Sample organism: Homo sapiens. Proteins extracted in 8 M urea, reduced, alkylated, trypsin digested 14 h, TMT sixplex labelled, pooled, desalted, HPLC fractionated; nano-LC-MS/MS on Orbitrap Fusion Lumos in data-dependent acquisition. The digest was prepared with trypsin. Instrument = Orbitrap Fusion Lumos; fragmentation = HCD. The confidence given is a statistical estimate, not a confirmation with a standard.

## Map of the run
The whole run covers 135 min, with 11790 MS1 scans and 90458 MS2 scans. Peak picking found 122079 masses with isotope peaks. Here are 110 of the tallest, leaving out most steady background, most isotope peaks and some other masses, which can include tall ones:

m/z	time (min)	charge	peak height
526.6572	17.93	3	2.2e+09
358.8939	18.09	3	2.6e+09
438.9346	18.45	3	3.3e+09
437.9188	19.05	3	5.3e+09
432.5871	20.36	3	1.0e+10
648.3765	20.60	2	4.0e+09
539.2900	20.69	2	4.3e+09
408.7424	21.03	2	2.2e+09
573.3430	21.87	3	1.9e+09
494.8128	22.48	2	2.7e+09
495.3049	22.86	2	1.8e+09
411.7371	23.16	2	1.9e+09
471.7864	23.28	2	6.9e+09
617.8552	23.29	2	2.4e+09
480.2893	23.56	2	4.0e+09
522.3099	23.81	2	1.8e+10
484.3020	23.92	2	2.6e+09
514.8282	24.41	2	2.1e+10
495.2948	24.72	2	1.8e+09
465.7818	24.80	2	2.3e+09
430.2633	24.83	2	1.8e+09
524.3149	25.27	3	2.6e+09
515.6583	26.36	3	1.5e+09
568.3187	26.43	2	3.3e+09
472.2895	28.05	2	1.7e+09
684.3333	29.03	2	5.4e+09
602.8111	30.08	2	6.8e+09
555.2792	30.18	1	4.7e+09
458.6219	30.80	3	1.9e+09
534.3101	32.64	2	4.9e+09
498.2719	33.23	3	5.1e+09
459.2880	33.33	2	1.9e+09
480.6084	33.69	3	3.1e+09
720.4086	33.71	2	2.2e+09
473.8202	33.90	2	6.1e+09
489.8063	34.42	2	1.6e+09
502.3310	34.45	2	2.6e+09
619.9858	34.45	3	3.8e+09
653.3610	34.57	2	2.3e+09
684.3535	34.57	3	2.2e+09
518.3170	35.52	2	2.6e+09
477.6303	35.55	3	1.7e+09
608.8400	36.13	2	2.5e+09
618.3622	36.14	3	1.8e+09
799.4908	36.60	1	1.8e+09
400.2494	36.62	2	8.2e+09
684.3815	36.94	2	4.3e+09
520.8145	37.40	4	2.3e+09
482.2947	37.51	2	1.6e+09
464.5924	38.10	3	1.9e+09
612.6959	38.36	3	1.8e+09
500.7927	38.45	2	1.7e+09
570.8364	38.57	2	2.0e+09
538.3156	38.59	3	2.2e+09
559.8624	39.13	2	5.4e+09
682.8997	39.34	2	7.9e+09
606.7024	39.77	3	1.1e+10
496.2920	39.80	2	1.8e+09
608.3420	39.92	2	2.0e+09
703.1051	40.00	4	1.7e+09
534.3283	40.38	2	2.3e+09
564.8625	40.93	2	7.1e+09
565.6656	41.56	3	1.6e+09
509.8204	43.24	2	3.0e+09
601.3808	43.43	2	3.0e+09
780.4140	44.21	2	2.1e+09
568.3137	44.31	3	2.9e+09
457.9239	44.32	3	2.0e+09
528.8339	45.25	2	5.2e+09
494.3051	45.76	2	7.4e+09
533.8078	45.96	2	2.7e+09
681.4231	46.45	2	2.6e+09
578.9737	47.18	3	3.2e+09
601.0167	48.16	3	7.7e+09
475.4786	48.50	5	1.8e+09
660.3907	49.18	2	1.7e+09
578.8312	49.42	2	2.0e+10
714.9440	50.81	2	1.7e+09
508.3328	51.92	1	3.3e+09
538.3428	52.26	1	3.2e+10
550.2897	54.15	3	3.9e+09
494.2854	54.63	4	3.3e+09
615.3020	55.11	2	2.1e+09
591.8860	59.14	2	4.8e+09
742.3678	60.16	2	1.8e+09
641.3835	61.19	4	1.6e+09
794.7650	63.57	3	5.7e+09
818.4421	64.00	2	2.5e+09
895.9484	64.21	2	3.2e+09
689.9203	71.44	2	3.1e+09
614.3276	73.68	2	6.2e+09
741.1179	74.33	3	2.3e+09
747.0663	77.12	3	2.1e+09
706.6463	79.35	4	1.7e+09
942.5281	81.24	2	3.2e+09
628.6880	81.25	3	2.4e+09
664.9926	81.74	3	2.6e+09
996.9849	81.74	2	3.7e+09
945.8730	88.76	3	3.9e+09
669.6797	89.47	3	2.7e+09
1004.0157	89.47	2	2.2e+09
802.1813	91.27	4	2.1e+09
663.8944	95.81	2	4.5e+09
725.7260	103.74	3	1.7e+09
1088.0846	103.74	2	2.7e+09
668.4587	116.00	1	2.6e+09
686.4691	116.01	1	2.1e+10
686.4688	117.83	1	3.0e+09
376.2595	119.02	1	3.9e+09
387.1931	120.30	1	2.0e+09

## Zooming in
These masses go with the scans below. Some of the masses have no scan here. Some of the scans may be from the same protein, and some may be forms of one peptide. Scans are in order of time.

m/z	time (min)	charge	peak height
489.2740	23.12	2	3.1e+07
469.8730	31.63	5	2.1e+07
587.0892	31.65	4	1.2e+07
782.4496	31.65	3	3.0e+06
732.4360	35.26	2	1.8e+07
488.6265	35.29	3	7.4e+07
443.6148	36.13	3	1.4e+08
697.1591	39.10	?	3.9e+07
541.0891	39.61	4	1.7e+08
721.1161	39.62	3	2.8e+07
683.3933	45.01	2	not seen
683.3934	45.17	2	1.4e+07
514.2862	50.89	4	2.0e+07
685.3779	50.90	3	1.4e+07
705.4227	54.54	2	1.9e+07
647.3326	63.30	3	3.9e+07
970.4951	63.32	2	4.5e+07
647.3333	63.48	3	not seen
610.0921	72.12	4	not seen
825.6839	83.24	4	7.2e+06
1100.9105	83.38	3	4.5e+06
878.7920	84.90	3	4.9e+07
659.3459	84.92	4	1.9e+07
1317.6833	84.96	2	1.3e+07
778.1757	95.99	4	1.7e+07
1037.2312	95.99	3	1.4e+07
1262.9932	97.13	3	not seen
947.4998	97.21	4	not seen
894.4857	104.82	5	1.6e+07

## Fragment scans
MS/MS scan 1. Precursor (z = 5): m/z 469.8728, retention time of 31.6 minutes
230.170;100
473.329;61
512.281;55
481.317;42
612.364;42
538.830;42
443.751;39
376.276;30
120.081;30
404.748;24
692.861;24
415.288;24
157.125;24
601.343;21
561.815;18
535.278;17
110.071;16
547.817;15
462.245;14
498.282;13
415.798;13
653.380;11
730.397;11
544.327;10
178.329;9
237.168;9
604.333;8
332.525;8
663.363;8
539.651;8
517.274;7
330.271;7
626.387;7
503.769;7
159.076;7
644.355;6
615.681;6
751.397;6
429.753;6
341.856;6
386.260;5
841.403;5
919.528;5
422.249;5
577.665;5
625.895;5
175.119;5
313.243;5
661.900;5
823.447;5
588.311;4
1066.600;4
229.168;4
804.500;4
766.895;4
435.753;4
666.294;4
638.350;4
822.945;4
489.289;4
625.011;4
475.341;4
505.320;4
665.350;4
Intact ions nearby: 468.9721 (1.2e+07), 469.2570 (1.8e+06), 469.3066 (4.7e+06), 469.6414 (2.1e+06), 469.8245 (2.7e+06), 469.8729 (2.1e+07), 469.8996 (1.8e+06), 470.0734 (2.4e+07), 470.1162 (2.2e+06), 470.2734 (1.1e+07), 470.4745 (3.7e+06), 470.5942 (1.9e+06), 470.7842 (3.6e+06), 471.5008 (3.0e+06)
Putative IDs:
#1 K(+229.16)GEADRHVFDMK(+229.16)PK(+229.16) 95%
Assigned peaks: [(110.071, "imm(H)"), (120.081, "imm(F)"), (230.170, "whole tag"), (237.168, "y2(2+)"), (330.271, "a1"), (341.856, "b7(3+)"), (376.276, "y1"), (415.288, "b2"), (415.798, "y3(2+)"), (443.751, "b6(2+)"), (462.245, "b10(3+)"), (473.329, "y2"), (481.317, "y4(2+)"), (503.769, "b7-17(2+)"), (512.281, "b7(2+)"), (538.830, "y5(2+)"), (544.327, "b3"), (561.815, "b8(2+)"), (577.665, "y10(3+)"), (601.343, "y11(3+)"), (604.333, "int. DMK(+229.16)"), (612.364, "y6(2+)"), (625.011, "b12(3+)"), (644.355, "y12(3+)"), (653.380, "y7-17(2+)"), (661.900, "y7(2+)"), (663.363, "y13(3+)"), (692.861, "b10(2+)"), (730.397, "b5"), (751.397, "int. FDMK(+229.16)")]

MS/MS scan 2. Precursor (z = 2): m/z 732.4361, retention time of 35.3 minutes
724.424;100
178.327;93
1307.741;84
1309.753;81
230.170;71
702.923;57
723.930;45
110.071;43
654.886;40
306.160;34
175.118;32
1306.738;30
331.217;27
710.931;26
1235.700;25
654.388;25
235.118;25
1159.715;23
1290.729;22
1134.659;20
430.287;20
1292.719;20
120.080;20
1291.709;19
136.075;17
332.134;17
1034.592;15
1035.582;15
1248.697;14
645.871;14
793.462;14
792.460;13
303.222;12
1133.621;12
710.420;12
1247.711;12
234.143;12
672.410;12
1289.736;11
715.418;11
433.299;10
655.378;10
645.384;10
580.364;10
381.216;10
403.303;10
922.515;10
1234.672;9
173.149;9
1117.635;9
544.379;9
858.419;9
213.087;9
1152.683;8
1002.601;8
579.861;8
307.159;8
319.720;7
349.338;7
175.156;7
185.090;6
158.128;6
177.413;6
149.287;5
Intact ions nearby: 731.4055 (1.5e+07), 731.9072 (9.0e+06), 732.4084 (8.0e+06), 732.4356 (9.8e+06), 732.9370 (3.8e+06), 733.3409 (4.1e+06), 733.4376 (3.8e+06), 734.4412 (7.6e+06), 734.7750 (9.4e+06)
Putative IDs:
#1 (+229.16)-TVLEK(+229.16)EMR 95%
Assigned peaks: [(175.118, "y1"), (230.170, "whole tag"), (303.222, "a1"), (306.160, "y2"), (331.217, "b1"), (430.287, "b2"), (579.861, "b6(2+)"), (580.364, "b6(2+)+i"), (645.384, "b7(2+)"), (672.410, "b4"), (723.930, "precursor-17(2+)"), (792.460, "y4"), (1034.592, "y6"), (1289.736, "b7")]

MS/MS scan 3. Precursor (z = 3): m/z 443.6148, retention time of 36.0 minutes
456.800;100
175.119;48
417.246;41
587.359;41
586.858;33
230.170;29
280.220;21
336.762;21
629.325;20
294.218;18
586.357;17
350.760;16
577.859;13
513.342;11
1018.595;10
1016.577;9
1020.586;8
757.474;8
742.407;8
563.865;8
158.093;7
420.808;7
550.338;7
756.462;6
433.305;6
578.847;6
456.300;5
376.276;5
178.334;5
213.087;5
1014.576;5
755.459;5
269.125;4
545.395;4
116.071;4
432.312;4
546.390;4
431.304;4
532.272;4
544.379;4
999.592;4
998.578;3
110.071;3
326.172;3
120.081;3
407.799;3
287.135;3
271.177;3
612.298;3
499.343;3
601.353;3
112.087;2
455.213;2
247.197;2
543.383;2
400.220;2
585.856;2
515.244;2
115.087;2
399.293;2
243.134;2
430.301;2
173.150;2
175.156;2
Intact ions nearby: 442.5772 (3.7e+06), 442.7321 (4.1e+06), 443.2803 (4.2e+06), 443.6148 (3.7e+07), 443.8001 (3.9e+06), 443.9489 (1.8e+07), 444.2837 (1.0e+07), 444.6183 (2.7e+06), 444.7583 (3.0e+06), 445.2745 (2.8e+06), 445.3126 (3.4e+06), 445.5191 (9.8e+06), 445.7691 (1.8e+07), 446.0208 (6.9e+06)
Putative IDs:
#1 (+229.16)-K(+229.16)LPDLER 95%
Assigned peaks: [(112.087, "imm(R-17)"), (158.093, "y1-17"), (175.119, "y1"), (213.087, "int. PD"), (230.170, "whole tag"), (243.134, "int. LE"), (287.135, "y2-17"), (294.218, "b1(2+)"), (326.172, "int. LPD"), (350.760, "b2(2+)"), (400.220, "y3-17"), (417.246, "y3"), (455.213, "int. PDLE"), (456.800, "b4(2+)"), (513.342, "b5(2+)"), (515.244, "y4-17"), (532.272, "y4"), (577.859, "b6(2+)"), (612.298, "y5-17"), (629.325, "y5"), (742.407, "y6")]

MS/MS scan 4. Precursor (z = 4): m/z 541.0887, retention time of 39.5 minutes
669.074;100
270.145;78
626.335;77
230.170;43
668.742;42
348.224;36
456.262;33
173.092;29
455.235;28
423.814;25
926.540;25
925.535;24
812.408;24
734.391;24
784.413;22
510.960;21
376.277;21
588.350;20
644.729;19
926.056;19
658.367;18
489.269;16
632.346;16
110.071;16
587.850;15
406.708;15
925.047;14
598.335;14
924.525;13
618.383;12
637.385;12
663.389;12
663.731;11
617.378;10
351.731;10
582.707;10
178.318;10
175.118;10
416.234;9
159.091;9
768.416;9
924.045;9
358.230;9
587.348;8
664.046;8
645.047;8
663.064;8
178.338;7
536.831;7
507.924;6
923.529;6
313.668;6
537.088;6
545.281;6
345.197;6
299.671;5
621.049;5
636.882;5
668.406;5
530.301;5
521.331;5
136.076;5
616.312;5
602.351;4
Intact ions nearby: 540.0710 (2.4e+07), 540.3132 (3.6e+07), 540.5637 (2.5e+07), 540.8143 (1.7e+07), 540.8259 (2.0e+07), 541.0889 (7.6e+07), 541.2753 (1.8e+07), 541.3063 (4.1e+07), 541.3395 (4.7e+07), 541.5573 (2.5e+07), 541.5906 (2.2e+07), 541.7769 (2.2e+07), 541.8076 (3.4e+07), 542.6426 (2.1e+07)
Putative IDs:
#1 (+229.16)-ADEALNK(+229.16)DK(+229.16)IK(+229.16) 90%
Assigned peaks: [(230.170, "whole tag"), (376.277, "y1"), (416.234, "b2"), (423.814, "y3(2+)"), (536.831, "precursor-17(4+)"), (545.281, "b3"), (582.707, "y9(3+)"), (616.312, "b4"), (621.049, "y10(3+)"), (658.367, "b8(2+)")]

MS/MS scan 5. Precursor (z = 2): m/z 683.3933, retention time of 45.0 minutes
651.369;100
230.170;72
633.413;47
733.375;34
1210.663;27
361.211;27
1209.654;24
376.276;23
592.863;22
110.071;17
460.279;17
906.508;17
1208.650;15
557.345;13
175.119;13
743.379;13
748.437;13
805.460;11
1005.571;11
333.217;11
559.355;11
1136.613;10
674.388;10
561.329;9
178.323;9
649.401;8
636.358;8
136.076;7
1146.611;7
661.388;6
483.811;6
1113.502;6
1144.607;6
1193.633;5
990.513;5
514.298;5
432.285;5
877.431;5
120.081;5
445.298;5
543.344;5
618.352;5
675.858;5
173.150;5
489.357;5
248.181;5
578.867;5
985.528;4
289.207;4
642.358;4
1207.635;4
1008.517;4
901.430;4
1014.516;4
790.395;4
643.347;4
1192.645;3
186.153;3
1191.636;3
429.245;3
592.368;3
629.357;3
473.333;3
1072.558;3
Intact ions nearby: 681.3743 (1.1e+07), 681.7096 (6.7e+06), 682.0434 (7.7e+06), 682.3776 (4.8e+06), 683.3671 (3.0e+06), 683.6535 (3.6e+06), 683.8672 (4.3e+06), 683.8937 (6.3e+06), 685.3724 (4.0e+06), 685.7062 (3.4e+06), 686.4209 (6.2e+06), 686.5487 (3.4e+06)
Putative IDs:
#1 (+229.16)-MVTGN(+0.98)GSLK(+229.16) 99%
Assigned peaks: [(230.170, "whole tag"), (333.217, "a1"), (361.211, "b1"), (376.276, "y1"), (432.285, "a2"), (460.279, "b2"), (489.357, "y2"), (561.329, "b3"), (618.352, "b4"), (633.413, "y4"), (674.388, "precursor-18(2+)"), (733.375, "b5"), (748.437, "y5"), (790.395, "b6"), (805.460, "y6"), (877.431, "b7"), (906.508, "y7"), (990.513, "b8"), (1005.571, "y8")]

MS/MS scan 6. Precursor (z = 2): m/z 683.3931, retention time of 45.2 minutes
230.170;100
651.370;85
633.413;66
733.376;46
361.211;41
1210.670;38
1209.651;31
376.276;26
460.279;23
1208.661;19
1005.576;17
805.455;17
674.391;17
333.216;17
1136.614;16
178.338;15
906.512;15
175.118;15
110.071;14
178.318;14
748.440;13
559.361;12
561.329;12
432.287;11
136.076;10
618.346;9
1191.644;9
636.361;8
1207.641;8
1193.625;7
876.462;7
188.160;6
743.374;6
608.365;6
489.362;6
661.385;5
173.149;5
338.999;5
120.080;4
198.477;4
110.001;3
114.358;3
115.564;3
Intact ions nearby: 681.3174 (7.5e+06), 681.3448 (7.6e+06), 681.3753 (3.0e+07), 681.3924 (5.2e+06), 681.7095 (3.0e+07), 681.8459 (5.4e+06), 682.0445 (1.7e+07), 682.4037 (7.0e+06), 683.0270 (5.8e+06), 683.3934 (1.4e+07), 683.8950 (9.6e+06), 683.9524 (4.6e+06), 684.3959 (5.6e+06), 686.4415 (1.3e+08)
Same precursor as scan 5 and at about the same time. Shared peaks include that scan's b5, y1, y2, y4, y5, y6, y7 and y8.
Putative IDs:
#1 (+229.16)-MVTGN(+0.98)GSLK(+229.16) 99%
Assigned peaks: [(230.170, "whole tag"), (333.216, "a1"), (361.211, "b1"), (376.276, "y1"), (432.287, "a2"), (460.279, "b2"), (489.362, "y2"), (559.361, "y3-17"), (561.329, "b3"), (618.346, "b4"), (633.413, "y4"), (674.391, "precursor-18(2+)"), (733.376, "b5"), (748.440, "y5"), (805.455, "y6"), (906.512, "y7"), (1005.576, "y8")]

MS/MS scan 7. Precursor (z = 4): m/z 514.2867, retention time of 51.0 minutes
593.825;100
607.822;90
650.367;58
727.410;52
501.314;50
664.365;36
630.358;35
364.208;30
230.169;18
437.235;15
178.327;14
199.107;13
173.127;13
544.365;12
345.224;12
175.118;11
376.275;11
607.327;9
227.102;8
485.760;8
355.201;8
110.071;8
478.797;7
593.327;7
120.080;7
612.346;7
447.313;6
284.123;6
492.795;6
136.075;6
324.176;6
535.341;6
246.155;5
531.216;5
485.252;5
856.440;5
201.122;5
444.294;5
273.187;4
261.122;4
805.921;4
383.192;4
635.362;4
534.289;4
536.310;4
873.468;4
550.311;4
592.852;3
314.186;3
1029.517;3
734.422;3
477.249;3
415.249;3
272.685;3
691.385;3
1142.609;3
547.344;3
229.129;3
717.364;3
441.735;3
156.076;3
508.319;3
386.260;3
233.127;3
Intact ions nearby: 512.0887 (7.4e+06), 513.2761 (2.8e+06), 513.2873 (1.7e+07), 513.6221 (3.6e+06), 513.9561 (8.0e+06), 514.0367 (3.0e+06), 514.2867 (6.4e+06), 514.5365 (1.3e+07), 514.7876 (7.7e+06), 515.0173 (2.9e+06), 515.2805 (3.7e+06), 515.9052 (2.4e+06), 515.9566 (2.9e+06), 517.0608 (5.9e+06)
Putative IDs:
#1 DDK(+229.16)ERPPFIPEGVVAR 99%
Assigned peaks: [(120.080, "imm(F)"), (175.118, "y1"), (199.107, "int. PE-28"), (227.102, "int. PE"), (229.129, "y2-17"), (230.169, "whole tag"), (246.155, "y2"), (284.123, "int. PEG"), (324.176, "b6(3+)"), (345.224, "y3"), (355.201, "y7-18(2+)"), (364.208, "y7(2+)"), (383.192, "int. PEGV"), (437.235, "b5(2+)"), (444.294, "y4"), (477.249, "b6-17(2+)"), (485.760, "b6(2+)"), (501.314, "y5"), (534.289, "b7(2+)"), (607.822, "b8(2+)"), (612.346, "y6-18"), (630.358, "y6"), (664.365, "b9(2+)"), (717.364, "b4"), (727.410, "y7"), (805.921, "b12(2+)"), (856.440, "b5-17"), (873.468, "b5")]

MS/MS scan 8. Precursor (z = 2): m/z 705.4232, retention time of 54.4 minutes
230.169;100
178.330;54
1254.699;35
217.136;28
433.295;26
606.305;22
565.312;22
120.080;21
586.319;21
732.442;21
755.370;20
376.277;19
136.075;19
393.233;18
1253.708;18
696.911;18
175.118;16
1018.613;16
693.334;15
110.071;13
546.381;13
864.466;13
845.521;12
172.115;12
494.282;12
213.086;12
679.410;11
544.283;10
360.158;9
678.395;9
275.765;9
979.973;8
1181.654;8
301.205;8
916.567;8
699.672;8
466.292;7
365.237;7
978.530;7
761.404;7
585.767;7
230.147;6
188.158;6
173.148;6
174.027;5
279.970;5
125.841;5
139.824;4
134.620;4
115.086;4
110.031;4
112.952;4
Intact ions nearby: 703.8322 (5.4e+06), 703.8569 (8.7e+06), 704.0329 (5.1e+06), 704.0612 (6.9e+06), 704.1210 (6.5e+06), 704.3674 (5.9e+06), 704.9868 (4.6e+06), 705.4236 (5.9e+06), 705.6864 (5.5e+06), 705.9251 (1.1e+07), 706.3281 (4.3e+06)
Putative IDs:
#1 (+229.16)-YTAIGELGK(+229.16) 99%
Assigned peaks: [(136.075, "imm(Y)"), (230.169, "whole tag"), (365.237, "a1"), (376.277, "y1"), (393.233, "b1"), (433.295, "y2"), (466.292, "a2"), (494.282, "b2"), (546.381, "y3"), (565.312, "b3"), (678.395, "b4"), (696.911, "precursor-17(2+)"), (732.442, "y5"), (845.521, "y6"), (864.466, "b6"), (916.567, "y7")]

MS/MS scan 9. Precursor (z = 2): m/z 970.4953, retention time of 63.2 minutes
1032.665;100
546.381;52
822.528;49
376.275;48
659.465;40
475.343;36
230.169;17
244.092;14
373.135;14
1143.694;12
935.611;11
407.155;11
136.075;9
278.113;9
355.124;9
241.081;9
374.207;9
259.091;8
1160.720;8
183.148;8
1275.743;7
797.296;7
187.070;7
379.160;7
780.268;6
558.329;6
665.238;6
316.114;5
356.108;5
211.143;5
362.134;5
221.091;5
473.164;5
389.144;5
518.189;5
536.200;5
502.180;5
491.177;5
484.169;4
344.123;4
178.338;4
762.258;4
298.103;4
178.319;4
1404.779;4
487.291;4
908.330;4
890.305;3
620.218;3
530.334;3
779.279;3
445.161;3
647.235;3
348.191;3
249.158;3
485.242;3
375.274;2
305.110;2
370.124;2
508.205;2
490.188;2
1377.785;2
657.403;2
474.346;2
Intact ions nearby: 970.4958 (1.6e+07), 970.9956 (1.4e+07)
Putative IDs:
#1 YGGEEEDQPIYLAVK(+229.16) 99%
Assigned peaks: [(136.075, "imm(Y)"), (183.148, "int. PI-28"), (187.070, "int. GE"), (211.143, "int. PI"), (221.091, "b2"), (230.169, "whole tag"), (241.081, "int. EE-18"), (244.092, "int. DQ"), (259.091, "int. EE"), (278.113, "b3"), (298.103, "int. GEE-18"), (316.114, "int. GEE"), (348.191, "int. YLA"), (355.124, "int. EDQ-18"), (373.135, "int. EDQ"), (374.207, "int. PIY"), (376.275, "y1"), (379.160, "a4"), (389.144, "b4-18"), (407.155, "b4"), (475.343, "y2"), (487.291, "int. PIYL"), (502.180, "int. EEDQ"), (508.205, "a5"), (518.189, "b5-18"), (536.200, "b5"), (546.381, "y3"), (558.329, "int. PIYLA"), (647.235, "b6-18"), (659.465, "y4"), (665.238, "b6"), (762.258, "b7-18"), (780.268, "b7"), (822.528, "y5"), (908.330, "b8"), (935.611, "y6"), (1032.665, "y7"), (1143.694, "y8-17"), (1160.720, "y8"), (1275.743, "y9"), (1404.779, "y10")]

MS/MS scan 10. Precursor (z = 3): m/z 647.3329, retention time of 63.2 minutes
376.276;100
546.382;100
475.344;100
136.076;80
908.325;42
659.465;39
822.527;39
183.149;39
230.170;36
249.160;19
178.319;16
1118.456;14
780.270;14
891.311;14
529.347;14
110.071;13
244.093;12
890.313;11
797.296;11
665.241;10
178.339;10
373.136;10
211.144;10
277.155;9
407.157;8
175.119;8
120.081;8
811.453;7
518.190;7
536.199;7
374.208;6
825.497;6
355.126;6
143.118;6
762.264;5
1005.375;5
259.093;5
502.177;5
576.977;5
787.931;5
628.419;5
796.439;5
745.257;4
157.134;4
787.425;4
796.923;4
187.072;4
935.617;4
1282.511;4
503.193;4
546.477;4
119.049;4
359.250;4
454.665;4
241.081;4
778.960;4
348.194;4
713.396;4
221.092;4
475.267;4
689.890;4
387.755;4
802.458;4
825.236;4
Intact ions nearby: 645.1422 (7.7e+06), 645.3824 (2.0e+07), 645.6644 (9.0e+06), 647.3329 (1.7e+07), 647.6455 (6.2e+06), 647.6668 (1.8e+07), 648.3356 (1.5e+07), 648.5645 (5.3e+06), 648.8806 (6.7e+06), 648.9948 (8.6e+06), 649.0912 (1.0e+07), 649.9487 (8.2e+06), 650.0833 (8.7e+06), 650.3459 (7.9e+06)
Same neutral mass as scan 9, in a different charge state and at about the same time. Shared peaks include scan 9's b7, b8, y1, y2, y3, y4, y5 and y6.
Putative IDs:
#1 YGGEEEDQPIYLAVK(+229.16) 99%
Assigned peaks: [(136.076, "imm(Y)"), (183.149, "int. PI-28"), (187.072, "int. GE"), (211.144, "int. PI"), (221.092, "b2"), (230.170, "whole tag"), (241.081, "int. EE-18"), (244.093, "int. DQ"), (249.160, "int. IY-28"), (259.093, "int. EE"), (277.155, "int. IY"), (348.194, "int. YLA"), (355.126, "int. EDQ-18"), (359.250, "y1-17"), (373.136, "int. EDQ"), (374.208, "int. PIY"), (376.276, "y1"), (407.157, "b4"), (475.344, "y2"), (502.177, "int. EEDQ"), (518.190, "b5-18"), (536.199, "b5"), (546.382, "y3"), (659.465, "y4"), (665.241, "b6"), (762.264, "b7-18"), (780.270, "b7"), (822.527, "y5"), (890.313, "b8-18"), (891.311, "b8-17"), (908.325, "b8"), (935.617, "y6"), (1005.375, "b9"), (1118.456, "b10")]

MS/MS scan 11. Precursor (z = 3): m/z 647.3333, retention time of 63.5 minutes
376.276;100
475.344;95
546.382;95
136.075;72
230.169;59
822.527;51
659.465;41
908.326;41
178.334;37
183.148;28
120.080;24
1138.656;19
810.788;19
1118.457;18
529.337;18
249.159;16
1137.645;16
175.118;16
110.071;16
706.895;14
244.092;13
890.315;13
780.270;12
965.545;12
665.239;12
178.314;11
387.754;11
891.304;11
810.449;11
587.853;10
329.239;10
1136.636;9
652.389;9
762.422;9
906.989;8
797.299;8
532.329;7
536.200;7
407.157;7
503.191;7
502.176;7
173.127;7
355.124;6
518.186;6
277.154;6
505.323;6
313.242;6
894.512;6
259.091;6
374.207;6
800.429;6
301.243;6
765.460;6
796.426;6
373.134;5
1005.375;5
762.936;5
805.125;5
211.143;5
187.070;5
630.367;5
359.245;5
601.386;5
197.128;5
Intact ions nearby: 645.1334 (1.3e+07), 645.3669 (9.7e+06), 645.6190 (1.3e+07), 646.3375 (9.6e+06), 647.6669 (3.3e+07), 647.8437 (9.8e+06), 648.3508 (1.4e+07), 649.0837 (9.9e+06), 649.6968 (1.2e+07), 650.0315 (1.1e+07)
Same precursor as scan 10 and at about the same time. Recurring here: scan 10's b8, b9, b10, y1, y2, y3, y4 and y5.
Putative IDs:
#1 YGGEEEDQPIYLAVK(+229.16) 99%
Assigned peaks: [(136.075, "imm(Y)"), (183.148, "int. PI-28"), (187.070, "int. GE"), (211.143, "int. PI"), (230.169, "whole tag"), (244.092, "int. DQ"), (249.159, "int. IY-28"), (259.091, "int. EE"), (277.154, "int. IY"), (355.124, "int. EDQ-18"), (359.245, "y1-17"), (373.134, "int. EDQ"), (374.207, "int. PIY"), (376.276, "y1"), (407.157, "b4"), (475.344, "y2"), (502.176, "int. EEDQ"), (518.186, "b5-18"), (536.200, "b5"), (546.382, "y3"), (659.465, "y4"), (665.239, "b6"), (780.270, "b7"), (822.527, "y5"), (890.315, "b8-18"), (891.304, "b8-17"), (908.326, "b8"), (1005.375, "b9"), (1118.457, "b10")]

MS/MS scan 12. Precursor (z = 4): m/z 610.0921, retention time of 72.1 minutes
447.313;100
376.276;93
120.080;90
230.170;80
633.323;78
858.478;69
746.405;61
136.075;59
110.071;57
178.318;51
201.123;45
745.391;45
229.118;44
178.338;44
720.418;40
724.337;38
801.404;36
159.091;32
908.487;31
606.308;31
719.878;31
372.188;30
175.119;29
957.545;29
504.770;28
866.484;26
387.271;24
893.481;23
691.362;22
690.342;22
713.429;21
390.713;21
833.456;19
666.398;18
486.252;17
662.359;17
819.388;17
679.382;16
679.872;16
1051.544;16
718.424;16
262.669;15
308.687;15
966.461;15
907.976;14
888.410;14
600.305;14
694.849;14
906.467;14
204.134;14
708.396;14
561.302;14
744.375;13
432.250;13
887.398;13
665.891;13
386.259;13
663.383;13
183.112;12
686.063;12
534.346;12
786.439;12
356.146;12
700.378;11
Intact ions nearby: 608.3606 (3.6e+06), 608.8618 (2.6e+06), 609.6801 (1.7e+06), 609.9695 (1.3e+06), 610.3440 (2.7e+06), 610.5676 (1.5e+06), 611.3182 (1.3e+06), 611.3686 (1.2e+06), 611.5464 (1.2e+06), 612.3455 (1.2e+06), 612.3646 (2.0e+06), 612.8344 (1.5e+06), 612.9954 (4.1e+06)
Putative IDs:
#1 (+229.16)-ESYDYLK(+229.16)TLAGDVHIVR 99%
Assigned peaks: [(110.071, "imm(H)"), (136.075, "imm(Y)"), (175.119, "y1"), (230.170, "whole tag"), (262.669, "y4(2+)"), (387.271, "y3"), (720.418, "y6-18"), (724.337, "b4"), (786.439, "b9(2+)"), (866.484, "y8"), (887.398, "b5"), (907.976, "b12(2+)")]

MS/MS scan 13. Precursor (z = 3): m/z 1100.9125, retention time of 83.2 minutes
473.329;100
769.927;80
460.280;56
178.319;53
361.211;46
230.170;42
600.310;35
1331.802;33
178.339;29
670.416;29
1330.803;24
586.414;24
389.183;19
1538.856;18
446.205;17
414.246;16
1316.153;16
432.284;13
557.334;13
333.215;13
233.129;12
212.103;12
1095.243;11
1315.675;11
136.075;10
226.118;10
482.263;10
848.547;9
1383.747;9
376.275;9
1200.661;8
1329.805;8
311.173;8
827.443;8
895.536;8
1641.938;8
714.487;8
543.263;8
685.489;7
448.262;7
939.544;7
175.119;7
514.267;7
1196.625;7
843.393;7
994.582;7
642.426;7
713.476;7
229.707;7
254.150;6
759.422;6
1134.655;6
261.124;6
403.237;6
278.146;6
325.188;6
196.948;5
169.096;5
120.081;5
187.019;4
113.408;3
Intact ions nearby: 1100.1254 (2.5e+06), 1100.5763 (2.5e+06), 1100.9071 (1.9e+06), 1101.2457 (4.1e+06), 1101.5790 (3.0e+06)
Putative IDs:
#1 (+229.16)-MVPIPAGVFTMGTDDPQIK(+229.16)QDGEAPAR with an M+1 precursor 99%
Assigned peaks: [(120.081, "imm(F)"), (175.119, "y1"), (226.118, "int. PAG"), (230.170, "whole tag"), (325.188, "int. PAGV"), (333.215, "a1"), (361.211, "b1"), (414.246, "y4"), (432.284, "a2"), (460.280, "b2"), (557.334, "b3"), (600.310, "y6"), (642.426, "a4"), (670.416, "b4"), (769.927, "y12(2+)"), (827.443, "y13(2+)"), (843.393, "y8"), (895.536, "b7"), (939.544, "int. PQIK(+229.16)QD"), (1200.661, "y9"), (1315.675, "y23(2+)"), (1538.856, "y12")]

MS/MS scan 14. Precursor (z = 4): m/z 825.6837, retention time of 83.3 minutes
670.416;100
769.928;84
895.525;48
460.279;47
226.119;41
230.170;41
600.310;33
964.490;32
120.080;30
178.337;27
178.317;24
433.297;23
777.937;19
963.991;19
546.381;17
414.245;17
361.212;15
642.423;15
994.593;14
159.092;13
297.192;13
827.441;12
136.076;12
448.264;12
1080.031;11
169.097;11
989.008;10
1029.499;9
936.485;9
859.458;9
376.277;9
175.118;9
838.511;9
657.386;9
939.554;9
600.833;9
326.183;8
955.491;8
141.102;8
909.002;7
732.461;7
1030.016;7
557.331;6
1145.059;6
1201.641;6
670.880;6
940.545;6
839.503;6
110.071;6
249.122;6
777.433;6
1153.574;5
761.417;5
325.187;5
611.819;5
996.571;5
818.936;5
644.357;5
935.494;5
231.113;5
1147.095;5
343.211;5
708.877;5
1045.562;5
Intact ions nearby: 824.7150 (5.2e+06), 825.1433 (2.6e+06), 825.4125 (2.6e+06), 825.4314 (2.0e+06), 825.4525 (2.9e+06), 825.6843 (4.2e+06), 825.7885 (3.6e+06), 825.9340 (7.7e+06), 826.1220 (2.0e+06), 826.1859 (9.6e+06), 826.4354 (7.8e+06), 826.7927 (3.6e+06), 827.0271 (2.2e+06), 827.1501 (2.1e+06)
Putative IDs:
#1 (+229.16)-MVPIPAGVFTMGTDDPQIK(+229.16)QDGEAPAR 99%
Assigned peaks: [(120.080, "imm(F)"), (141.102, "int. PA-28"), (169.097, "int. PA"), (175.118, "y1"), (226.119, "int. PQ"), (230.170, "whole tag"), (231.113, "int. FT-18"), (249.122, "int. FT"), (325.187, "int. PAGV"), (326.183, "y3-17"), (343.211, "y3"), (361.212, "b1"), (414.245, "y4"), (460.279, "b2"), (557.331, "b3"), (600.310, "y6"), (600.833, "y9(2+)"), (642.423, "a4"), (670.416, "b4"), (761.417, "y12-17(2+)"), (769.928, "y12(2+)"), (818.936, "y13-17(2+)"), (827.441, "y13(2+)"), (838.511, "b6"), (895.525, "b7"), (935.494, "y15(2+)"), (955.491, "y16-17(2+)"), (963.991, "y16(2+)"), (964.490, "y16(2+)+i"), (994.593, "b8"), (1029.499, "y17(2+)"), (1080.031, "y18(2+)"), (1145.059, "y19-17(2+)"), (1153.574, "y19(2+)")]

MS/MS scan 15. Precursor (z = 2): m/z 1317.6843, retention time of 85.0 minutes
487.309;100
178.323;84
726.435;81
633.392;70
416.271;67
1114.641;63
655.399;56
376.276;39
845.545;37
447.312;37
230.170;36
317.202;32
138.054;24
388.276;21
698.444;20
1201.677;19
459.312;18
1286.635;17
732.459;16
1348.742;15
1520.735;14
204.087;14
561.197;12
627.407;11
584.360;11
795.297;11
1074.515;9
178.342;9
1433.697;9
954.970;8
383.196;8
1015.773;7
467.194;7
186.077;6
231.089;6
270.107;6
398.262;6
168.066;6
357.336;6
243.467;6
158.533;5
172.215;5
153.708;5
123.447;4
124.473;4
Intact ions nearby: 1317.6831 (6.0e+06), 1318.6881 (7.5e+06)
Putative IDs:
#1 (+229.16)-SVAPAAPTSC(+57.02)DFSPGDLVWAK(+229.16) 99%
Assigned peaks: [(230.170, "whole tag"), (270.107, "int. PGD"), (317.202, "b1"), (376.276, "y1"), (388.276, "a2"), (398.262, "b2-18"), (416.271, "b2"), (447.312, "y2"), (459.312, "a3"), (487.309, "b3"), (561.197, "int. PTSC(+57.02)D"), (584.360, "b4"), (627.407, "a5"), (633.392, "y3"), (655.399, "b5"), (698.444, "a6"), (726.435, "b6"), (732.459, "y4"), (845.545, "y5"), (954.970, "y15(2+)"), (1114.641, "y8"), (1201.677, "y9"), (1286.635, "b11"), (1348.742, "y10"), (1433.697, "b12"), (1520.735, "b13")]

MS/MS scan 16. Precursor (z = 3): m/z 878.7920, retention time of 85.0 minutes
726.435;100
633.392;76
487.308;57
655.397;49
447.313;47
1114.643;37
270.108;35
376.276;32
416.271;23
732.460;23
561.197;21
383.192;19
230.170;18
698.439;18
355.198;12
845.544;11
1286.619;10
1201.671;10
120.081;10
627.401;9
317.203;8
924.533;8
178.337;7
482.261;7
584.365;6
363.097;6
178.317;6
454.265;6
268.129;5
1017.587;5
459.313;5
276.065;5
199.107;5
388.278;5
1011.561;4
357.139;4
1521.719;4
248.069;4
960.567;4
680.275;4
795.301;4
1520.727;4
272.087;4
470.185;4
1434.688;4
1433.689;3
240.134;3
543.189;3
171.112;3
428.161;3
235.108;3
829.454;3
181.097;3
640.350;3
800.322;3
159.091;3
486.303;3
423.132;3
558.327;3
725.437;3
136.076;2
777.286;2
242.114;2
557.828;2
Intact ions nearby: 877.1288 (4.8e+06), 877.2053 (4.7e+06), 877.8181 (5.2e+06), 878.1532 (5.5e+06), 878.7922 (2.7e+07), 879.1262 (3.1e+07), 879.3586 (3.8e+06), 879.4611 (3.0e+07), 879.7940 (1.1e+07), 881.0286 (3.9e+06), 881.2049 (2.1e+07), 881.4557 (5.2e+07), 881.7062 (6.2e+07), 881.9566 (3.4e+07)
The same neutral mass as scan 15, at another charge and at about the same time. The peaks in common include that scan's b13, y1, y2, y3, y4, y5, y8 and y9.
Putative IDs:
#1 (+229.16)-SVAPAAPTSC(+57.02)DFSPGDLVWAK(+229.16) 99%
Assigned peaks: [(120.081, "imm(F)"), (159.091, "imm(W)"), (171.112, "int. VA"), (181.097, "int. PT-18"), (199.107, "int. PT"), (230.170, "whole tag"), (235.108, "int. FS"), (240.134, "int. APA"), (242.114, "int. SPG"), (248.069, "int. SC(+57.02)"), (270.108, "int. PGD"), (276.065, "int. C(+57.02)D"), (317.203, "b1"), (357.139, "int. SPGD"), (363.097, "int. SC(+57.02)D"), (376.276, "y1"), (383.192, "int. PGDL"), (388.278, "a2"), (416.271, "b2"), (423.132, "int. C(+57.02)DF"), (447.313, "y2"), (459.313, "a3"), (482.261, "int. PGDLV"), (487.308, "b3"), (557.828, "y8(2+)"), (558.327, "y8(2+)+i"), (561.197, "int. PTSC(+57.02)D"), (584.365, "b4"), (627.401, "a5"), (633.392, "y3"), (655.397, "b5"), (698.439, "a6"), (726.435, "b6"), (732.460, "y4"), (845.544, "y5"), (924.533, "b8"), (960.567, "y6"), (1011.561, "b9"), (1017.587, "y7"), (1114.643, "y8"), (1201.671, "y9"), (1286.619, "b11"), (1433.689, "b12"), (1434.688, "b12+i"), (1520.727, "b13"), (1521.719, "b13+i")]

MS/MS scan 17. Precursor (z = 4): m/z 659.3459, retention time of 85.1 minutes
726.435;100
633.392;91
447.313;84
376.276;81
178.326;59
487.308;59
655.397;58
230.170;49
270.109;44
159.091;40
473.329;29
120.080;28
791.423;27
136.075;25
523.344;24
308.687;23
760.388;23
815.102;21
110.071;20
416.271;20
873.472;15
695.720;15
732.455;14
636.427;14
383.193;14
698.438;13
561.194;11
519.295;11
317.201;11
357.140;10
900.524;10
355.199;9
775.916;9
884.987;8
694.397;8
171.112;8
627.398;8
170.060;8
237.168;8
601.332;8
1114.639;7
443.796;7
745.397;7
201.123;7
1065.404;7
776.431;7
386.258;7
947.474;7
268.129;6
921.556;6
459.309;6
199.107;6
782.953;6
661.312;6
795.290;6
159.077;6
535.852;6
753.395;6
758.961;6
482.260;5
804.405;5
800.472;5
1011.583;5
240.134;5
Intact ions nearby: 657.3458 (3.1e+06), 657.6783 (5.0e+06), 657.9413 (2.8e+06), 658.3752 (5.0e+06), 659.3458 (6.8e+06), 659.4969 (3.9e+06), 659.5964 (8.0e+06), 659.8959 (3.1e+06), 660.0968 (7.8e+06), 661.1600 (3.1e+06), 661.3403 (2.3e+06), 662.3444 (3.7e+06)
Same neutral mass as scan 16, in a different charge state and at about the same time. Recurring here: scan 16's b3, b5, b6, y1, y2, y3, y4 and y8.
Putative IDs:
#1 (+229.16)-SVAPAAPTSC(+57.02)DFSPGDLVWAK(+229.16) 99%
Assigned peaks: [(120.080, "imm(F)"), (159.091, "imm(W)"), (171.112, "int. VA"), (199.107, "int. PT"), (230.170, "whole tag"), (240.134, "int. APA"), (270.109, "int. PGD"), (308.687, "y3-17(2+)"), (317.201, "b1"), (357.140, "int. SPGD"), (376.276, "y1"), (383.193, "int. PGDL"), (416.271, "b2"), (447.313, "y2"), (459.309, "a3"), (482.260, "int. PGDLV"), (487.308, "b3"), (561.194, "int. PTSC(+57.02)D"), (627.398, "a5"), (633.392, "y3"), (655.397, "b5"), (698.438, "a6"), (726.435, "b6"), (732.455, "y4"), (1114.639, "y8")]

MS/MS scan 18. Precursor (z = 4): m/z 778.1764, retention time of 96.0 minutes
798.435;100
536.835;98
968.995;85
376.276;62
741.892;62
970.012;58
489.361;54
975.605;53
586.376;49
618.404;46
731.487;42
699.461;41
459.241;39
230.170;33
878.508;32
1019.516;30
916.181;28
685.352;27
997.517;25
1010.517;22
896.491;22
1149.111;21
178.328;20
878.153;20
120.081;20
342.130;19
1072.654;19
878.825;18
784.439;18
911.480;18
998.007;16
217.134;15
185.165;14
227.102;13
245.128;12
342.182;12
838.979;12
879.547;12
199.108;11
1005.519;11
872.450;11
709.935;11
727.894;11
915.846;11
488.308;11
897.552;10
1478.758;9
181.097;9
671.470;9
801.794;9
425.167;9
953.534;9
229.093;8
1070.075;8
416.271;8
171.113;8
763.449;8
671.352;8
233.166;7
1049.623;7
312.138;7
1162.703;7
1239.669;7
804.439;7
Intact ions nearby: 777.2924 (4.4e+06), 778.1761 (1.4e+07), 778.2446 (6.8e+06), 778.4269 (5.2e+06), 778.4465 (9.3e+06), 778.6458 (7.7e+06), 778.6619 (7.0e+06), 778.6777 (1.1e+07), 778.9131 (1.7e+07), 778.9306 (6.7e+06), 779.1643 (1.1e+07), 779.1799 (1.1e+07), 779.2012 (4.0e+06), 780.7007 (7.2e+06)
Putative IDs:
#1 (+229.16)-GGDGPMC(+57.02)RPVILLPEDTPPFLELK(+229.16) 99%
Assigned peaks: [(120.081, "imm(F)"), (171.113, "int. TP-28"), (181.097, "int. TP-18"), (199.108, "int. TP"), (217.134, "int. PF-28"), (227.102, "int. PE"), (230.170, "whole tag"), (245.128, "int. PF"), (342.130, "int. PED"), (342.182, "int. PPF"), (376.276, "y1"), (459.241, "b3"), (488.308, "y6(2+)"), (489.361, "y2"), (536.835, "y7(2+)"), (618.404, "y3"), (685.352, "b11(2+)"), (731.487, "y4"), (741.892, "b12(2+)"), (798.435, "b13(2+)"), (911.480, "b15(2+)"), (968.995, "b16(2+)"), (975.605, "y6"), (1010.517, "b17-18(2+)"), (1019.516, "b17(2+)"), (1072.654, "y7")]

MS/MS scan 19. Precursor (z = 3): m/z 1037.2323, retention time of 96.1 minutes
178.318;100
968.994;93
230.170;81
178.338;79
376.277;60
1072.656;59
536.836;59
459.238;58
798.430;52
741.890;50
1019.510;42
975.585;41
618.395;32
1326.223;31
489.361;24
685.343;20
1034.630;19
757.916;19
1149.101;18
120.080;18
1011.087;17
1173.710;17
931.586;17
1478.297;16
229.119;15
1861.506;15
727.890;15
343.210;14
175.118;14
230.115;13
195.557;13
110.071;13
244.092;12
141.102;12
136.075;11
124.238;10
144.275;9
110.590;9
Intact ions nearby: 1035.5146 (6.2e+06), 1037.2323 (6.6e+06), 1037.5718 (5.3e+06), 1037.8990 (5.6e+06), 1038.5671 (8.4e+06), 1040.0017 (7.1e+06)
The same neutral mass as scan 18, at another charge and at about the same time. The peaks in common include scan 18's b13(2+), b16(2+), b17(2+), y1, y2, y3, y7 and y7(2+).
Putative IDs:
#1 (+229.16)-GGDGPMC(+57.02)RPVILLPEDTPPFLELK(+229.16) 90%
Assigned peaks: [(120.080, "imm(F)"), (230.170, "whole tag"), (376.277, "y1"), (459.238, "b3"), (489.361, "y2"), (536.836, "y7(2+)"), (618.395, "y3"), (685.343, "b11(2+)"), (741.890, "b12(2+)"), (757.916, "y11(2+)"), (798.430, "b13(2+)"), (968.994, "b16(2+)"), (1019.510, "b17(2+)"), (1072.656, "y7"), (1173.710, "y8"), (1326.223, "y21(2+)")]

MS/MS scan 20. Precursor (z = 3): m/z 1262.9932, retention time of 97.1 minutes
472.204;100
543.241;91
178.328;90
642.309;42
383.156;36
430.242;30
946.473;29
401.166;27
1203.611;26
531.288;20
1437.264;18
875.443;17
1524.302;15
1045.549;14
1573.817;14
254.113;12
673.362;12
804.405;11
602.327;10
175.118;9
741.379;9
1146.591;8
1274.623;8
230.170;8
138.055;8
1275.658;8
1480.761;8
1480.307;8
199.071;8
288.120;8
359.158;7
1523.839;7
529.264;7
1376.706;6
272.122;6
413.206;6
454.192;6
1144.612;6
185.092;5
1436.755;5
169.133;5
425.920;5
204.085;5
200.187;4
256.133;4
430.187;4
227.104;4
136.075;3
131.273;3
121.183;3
Putative IDs:
#1 (+42.01)-AASEAAVVSSPSLK(+229.16)TDTSPVLETAGTVAAMAATPSAR 99%
Assigned peaks: [(175.118, "y1"), (185.092, "b2"), (230.170, "whole tag"), (254.113, "b3-18"), (272.122, "b3"), (288.120, "int. ASE"), (359.158, "int. ASEA"), (383.156, "b4-18"), (401.166, "b4"), (413.206, "y4-17"), (430.242, "y4"), (454.192, "b5-18"), (472.204, "b5"), (531.288, "y5"), (543.241, "b6"), (602.327, "y6"), (642.309, "b7"), (673.362, "y7"), (741.379, "b8"), (804.405, "y8"), (875.443, "y9"), (946.473, "y10"), (1045.549, "y11"), (1146.591, "y12"), (1203.611, "y13"), (1436.755, "y27(2+)"), (1437.264, "y27(2+)+i"), (1480.307, "y28(2+)")]

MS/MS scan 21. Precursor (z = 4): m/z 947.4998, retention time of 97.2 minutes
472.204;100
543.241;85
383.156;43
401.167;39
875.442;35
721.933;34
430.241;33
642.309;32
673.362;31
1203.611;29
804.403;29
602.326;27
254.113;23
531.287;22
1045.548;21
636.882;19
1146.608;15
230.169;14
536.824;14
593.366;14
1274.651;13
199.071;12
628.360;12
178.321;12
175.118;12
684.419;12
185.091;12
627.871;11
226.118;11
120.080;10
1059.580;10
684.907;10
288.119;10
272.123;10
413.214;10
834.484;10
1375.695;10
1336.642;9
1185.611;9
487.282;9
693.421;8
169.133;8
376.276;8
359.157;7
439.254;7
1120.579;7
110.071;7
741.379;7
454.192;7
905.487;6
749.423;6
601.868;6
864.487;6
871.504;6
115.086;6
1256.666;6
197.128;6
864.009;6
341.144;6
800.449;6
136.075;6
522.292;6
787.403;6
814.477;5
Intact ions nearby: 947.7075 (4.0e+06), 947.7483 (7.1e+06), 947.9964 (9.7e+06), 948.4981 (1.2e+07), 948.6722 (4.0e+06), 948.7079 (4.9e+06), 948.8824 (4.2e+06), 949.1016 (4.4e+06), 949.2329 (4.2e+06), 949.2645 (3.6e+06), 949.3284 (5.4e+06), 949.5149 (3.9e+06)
The same neutral mass as scan 20, in a different charge state and at about the same time. The peaks in common include that scan's y5, y6, y7, y8, y9, y11, y12 and y13.
Putative IDs:
#1 (+42.01)-AASEAAVVSSPSLK(+229.16)TDTSPVLETAGTVAAMAATPSAR 99%
Assigned peaks: [(169.133, "int. PV-28"), (175.118, "y1"), (185.091, "b2"), (197.128, "int. PV"), (230.169, "whole tag"), (254.113, "b3-18"), (272.123, "b3"), (288.119, "int. ASE"), (359.157, "int. ASEA"), (383.156, "b4-18"), (401.167, "b4"), (413.214, "y4-17"), (430.241, "y4"), (439.254, "int. PVLE"), (454.192, "b5-18"), (472.204, "b5"), (531.287, "y5"), (543.241, "b6"), (602.326, "y6"), (642.309, "b7"), (673.362, "y7"), (741.379, "b8"), (804.403, "y8"), (871.504, "int. PSLK(+229.16)TD"), (875.442, "y9"), (1045.548, "y11"), (1146.608, "y12"), (1185.611, "y13-18"), (1203.611, "y13"), (1274.651, "y14"), (1375.695, "y15")]

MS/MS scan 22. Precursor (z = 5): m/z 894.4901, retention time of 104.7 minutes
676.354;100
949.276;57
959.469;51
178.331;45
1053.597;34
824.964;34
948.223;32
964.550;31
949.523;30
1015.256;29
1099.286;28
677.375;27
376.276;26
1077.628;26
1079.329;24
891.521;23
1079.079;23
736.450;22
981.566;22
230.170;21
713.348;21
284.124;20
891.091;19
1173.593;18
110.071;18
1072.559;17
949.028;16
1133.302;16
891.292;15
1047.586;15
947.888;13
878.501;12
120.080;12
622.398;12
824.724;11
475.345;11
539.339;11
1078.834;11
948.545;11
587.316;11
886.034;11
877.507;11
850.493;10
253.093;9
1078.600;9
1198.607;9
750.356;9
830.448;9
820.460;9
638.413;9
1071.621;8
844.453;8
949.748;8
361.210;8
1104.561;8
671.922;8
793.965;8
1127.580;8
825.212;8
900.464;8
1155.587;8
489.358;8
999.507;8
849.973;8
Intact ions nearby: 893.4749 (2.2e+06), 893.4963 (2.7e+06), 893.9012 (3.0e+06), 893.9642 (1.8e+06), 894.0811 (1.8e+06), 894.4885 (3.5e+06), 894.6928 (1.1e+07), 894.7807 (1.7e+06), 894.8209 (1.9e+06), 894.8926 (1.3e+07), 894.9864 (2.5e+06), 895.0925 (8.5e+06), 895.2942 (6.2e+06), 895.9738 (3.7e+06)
Putative IDs:
#1 (+229.16)-MSLDPADLTHDTTGLTAK(+229.16)ELEALDEVFTK(+229.16)VYK(+229.16) 99%
Assigned peaks: [(110.071, "imm(H)"), (120.080, "imm(F)"), (230.170, "whole tag"), (253.093, "int. HD"), (284.124, "int. DPA"), (361.210, "b1"), (376.276, "y1"), (539.339, "y2"), (622.398, "y6(2+)"), (638.413, "y3"), (671.922, "y7(2+)"), (676.354, "b4"), (713.348, "b11(2+)"), (736.450, "y8(2+)"), (793.965, "y9(2+)"), (844.453, "b6"), (850.493, "y10(2+)"), (877.507, "y11-17(2+)"), (886.034, "y11(2+)"), (891.091, "precursor-17(5+)"), (891.292, "precursor-17(5+)+i"), (947.888, "y19(3+)"), (948.223, "y19(3+)+i"), (959.469, "b7"), (981.566, "y20(3+)"), (1015.256, "y21(3+)"), (1053.597, "y22(3+)"), (1071.621, "y14(2+)"), (1072.559, "b8"), (1099.286, "y23(3+)"), (1155.587, "b9-18"), (1173.593, "b9")]

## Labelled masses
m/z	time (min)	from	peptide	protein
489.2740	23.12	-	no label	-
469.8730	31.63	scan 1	K(+229.16)GEADRHVFDMK(+229.16)PK(+229.16)	GTPBP4
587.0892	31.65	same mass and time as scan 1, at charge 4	K(+229.16)GEADRHVFDMK(+229.16)PK(+229.16)	GTPBP4
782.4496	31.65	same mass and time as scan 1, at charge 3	K(+229.16)GEADRHVFDMK(+229.16)PK(+229.16)	GTPBP4
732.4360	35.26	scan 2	(+229.16)-TVLEK(+229.16)EMR	GTPBP4
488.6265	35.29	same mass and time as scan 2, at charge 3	(+229.16)-TVLEK(+229.16)EMR	GTPBP4
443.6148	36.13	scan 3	(+229.16)-K(+229.16)LPDLER	MSH6 (or a close relative)
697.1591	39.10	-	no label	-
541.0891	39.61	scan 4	(+229.16)-ADEALNK(+229.16)DK(+229.16)IK(+229.16)	MSH6
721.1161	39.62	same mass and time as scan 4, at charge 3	(+229.16)-ADEALNK(+229.16)DK(+229.16)IK(+229.16)	MSH6
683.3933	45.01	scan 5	(+229.16)-MVTGN(+0.98)GSLK(+229.16)	MSH6
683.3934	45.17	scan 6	(+229.16)-MVTGN(+0.98)GSLK(+229.16)	MSH6
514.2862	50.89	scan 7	DDK(+229.16)ERPPFIPEGVVAR	GTPBP4
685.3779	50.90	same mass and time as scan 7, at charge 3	DDK(+229.16)ERPPFIPEGVVAR	GTPBP4
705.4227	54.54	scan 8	(+229.16)-YTAIGELGK(+229.16)	TRUB1
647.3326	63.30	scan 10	YGGEEEDQPIYLAVK(+229.16)	NENF
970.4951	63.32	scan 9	YGGEEEDQPIYLAVK(+229.16)	NENF
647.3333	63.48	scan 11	YGGEEEDQPIYLAVK(+229.16)	NENF
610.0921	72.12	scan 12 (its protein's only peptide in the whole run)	(+229.16)-ESYDYLK(+229.16)TLAGDVHIVR	VPS29 (rests on one peptide)
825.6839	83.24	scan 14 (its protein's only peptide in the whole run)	(+229.16)-MVPIPAGVFTMGTDDPQIK(+229.16)QDGEAPAR	SUMF1 (rests on one peptide)
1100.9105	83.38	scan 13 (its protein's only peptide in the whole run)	(+229.16)-MVPIPAGVFTMGTDDPQIK(+229.16)QDGEAPAR with an M+1 precursor	SUMF1 (rests on one peptide)
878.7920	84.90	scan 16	(+229.16)-SVAPAAPTSC(+57.02)DFSPGDLVWAK(+229.16)	MSH6
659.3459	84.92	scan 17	(+229.16)-SVAPAAPTSC(+57.02)DFSPGDLVWAK(+229.16)	MSH6
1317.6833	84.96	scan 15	(+229.16)-SVAPAAPTSC(+57.02)DFSPGDLVWAK(+229.16)	MSH6
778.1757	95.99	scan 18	(+229.16)-GGDGPMC(+57.02)RPVILLPEDTPPFLELK(+229.16)	MSH6
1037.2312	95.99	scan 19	(+229.16)-GGDGPMC(+57.02)RPVILLPEDTPPFLELK(+229.16)	MSH6
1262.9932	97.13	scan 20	(+42.01)-AASEAAVVSSPSLK(+229.16)TDTSPVLETAGTVAAMAATPSAR	TRUB1
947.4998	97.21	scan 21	(+42.01)-AASEAAVVSSPSLK(+229.16)TDTSPVLETAGTVAAMAATPSAR	TRUB1
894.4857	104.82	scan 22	(+229.16)-MSLDPADLTHDTTGLTAK(+229.16)ELEALDEVFTK(+229.16)VYK(+229.16)	NENF

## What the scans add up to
- Scans 1, 2 and 7: 3 peptides of GTP-binding protein 4 (GTPBP4, Q9BZE4). These scans cover residues 369-384, 518-525 and 606-619 of its 634 residues.
- Scans 3, 4, 5, 6, 15, 16, 17, 18 and 19: 5 peptides of DNA mismatch repair protein Msh6 (MSH6, P52701). These scans cover residues 79-99, 179-189, 303-311, 814-820 and 1069-1092 of its 1360 residues. 1 of the peptides could also come from a close relative.
- Scans 8, 20 and 21: 2 peptides of Pseudouridylate synthase TRUB1 (TRUB1, Q8WWH5). These scans cover residues 2-38 and 149-157 of its 349 residues.
- Scans 9, 10, 11 and 22: 2 peptides of Neudesin (NENF, Q9UMX5). These scans cover residues 55-69 and 103-134 of its 172 residues.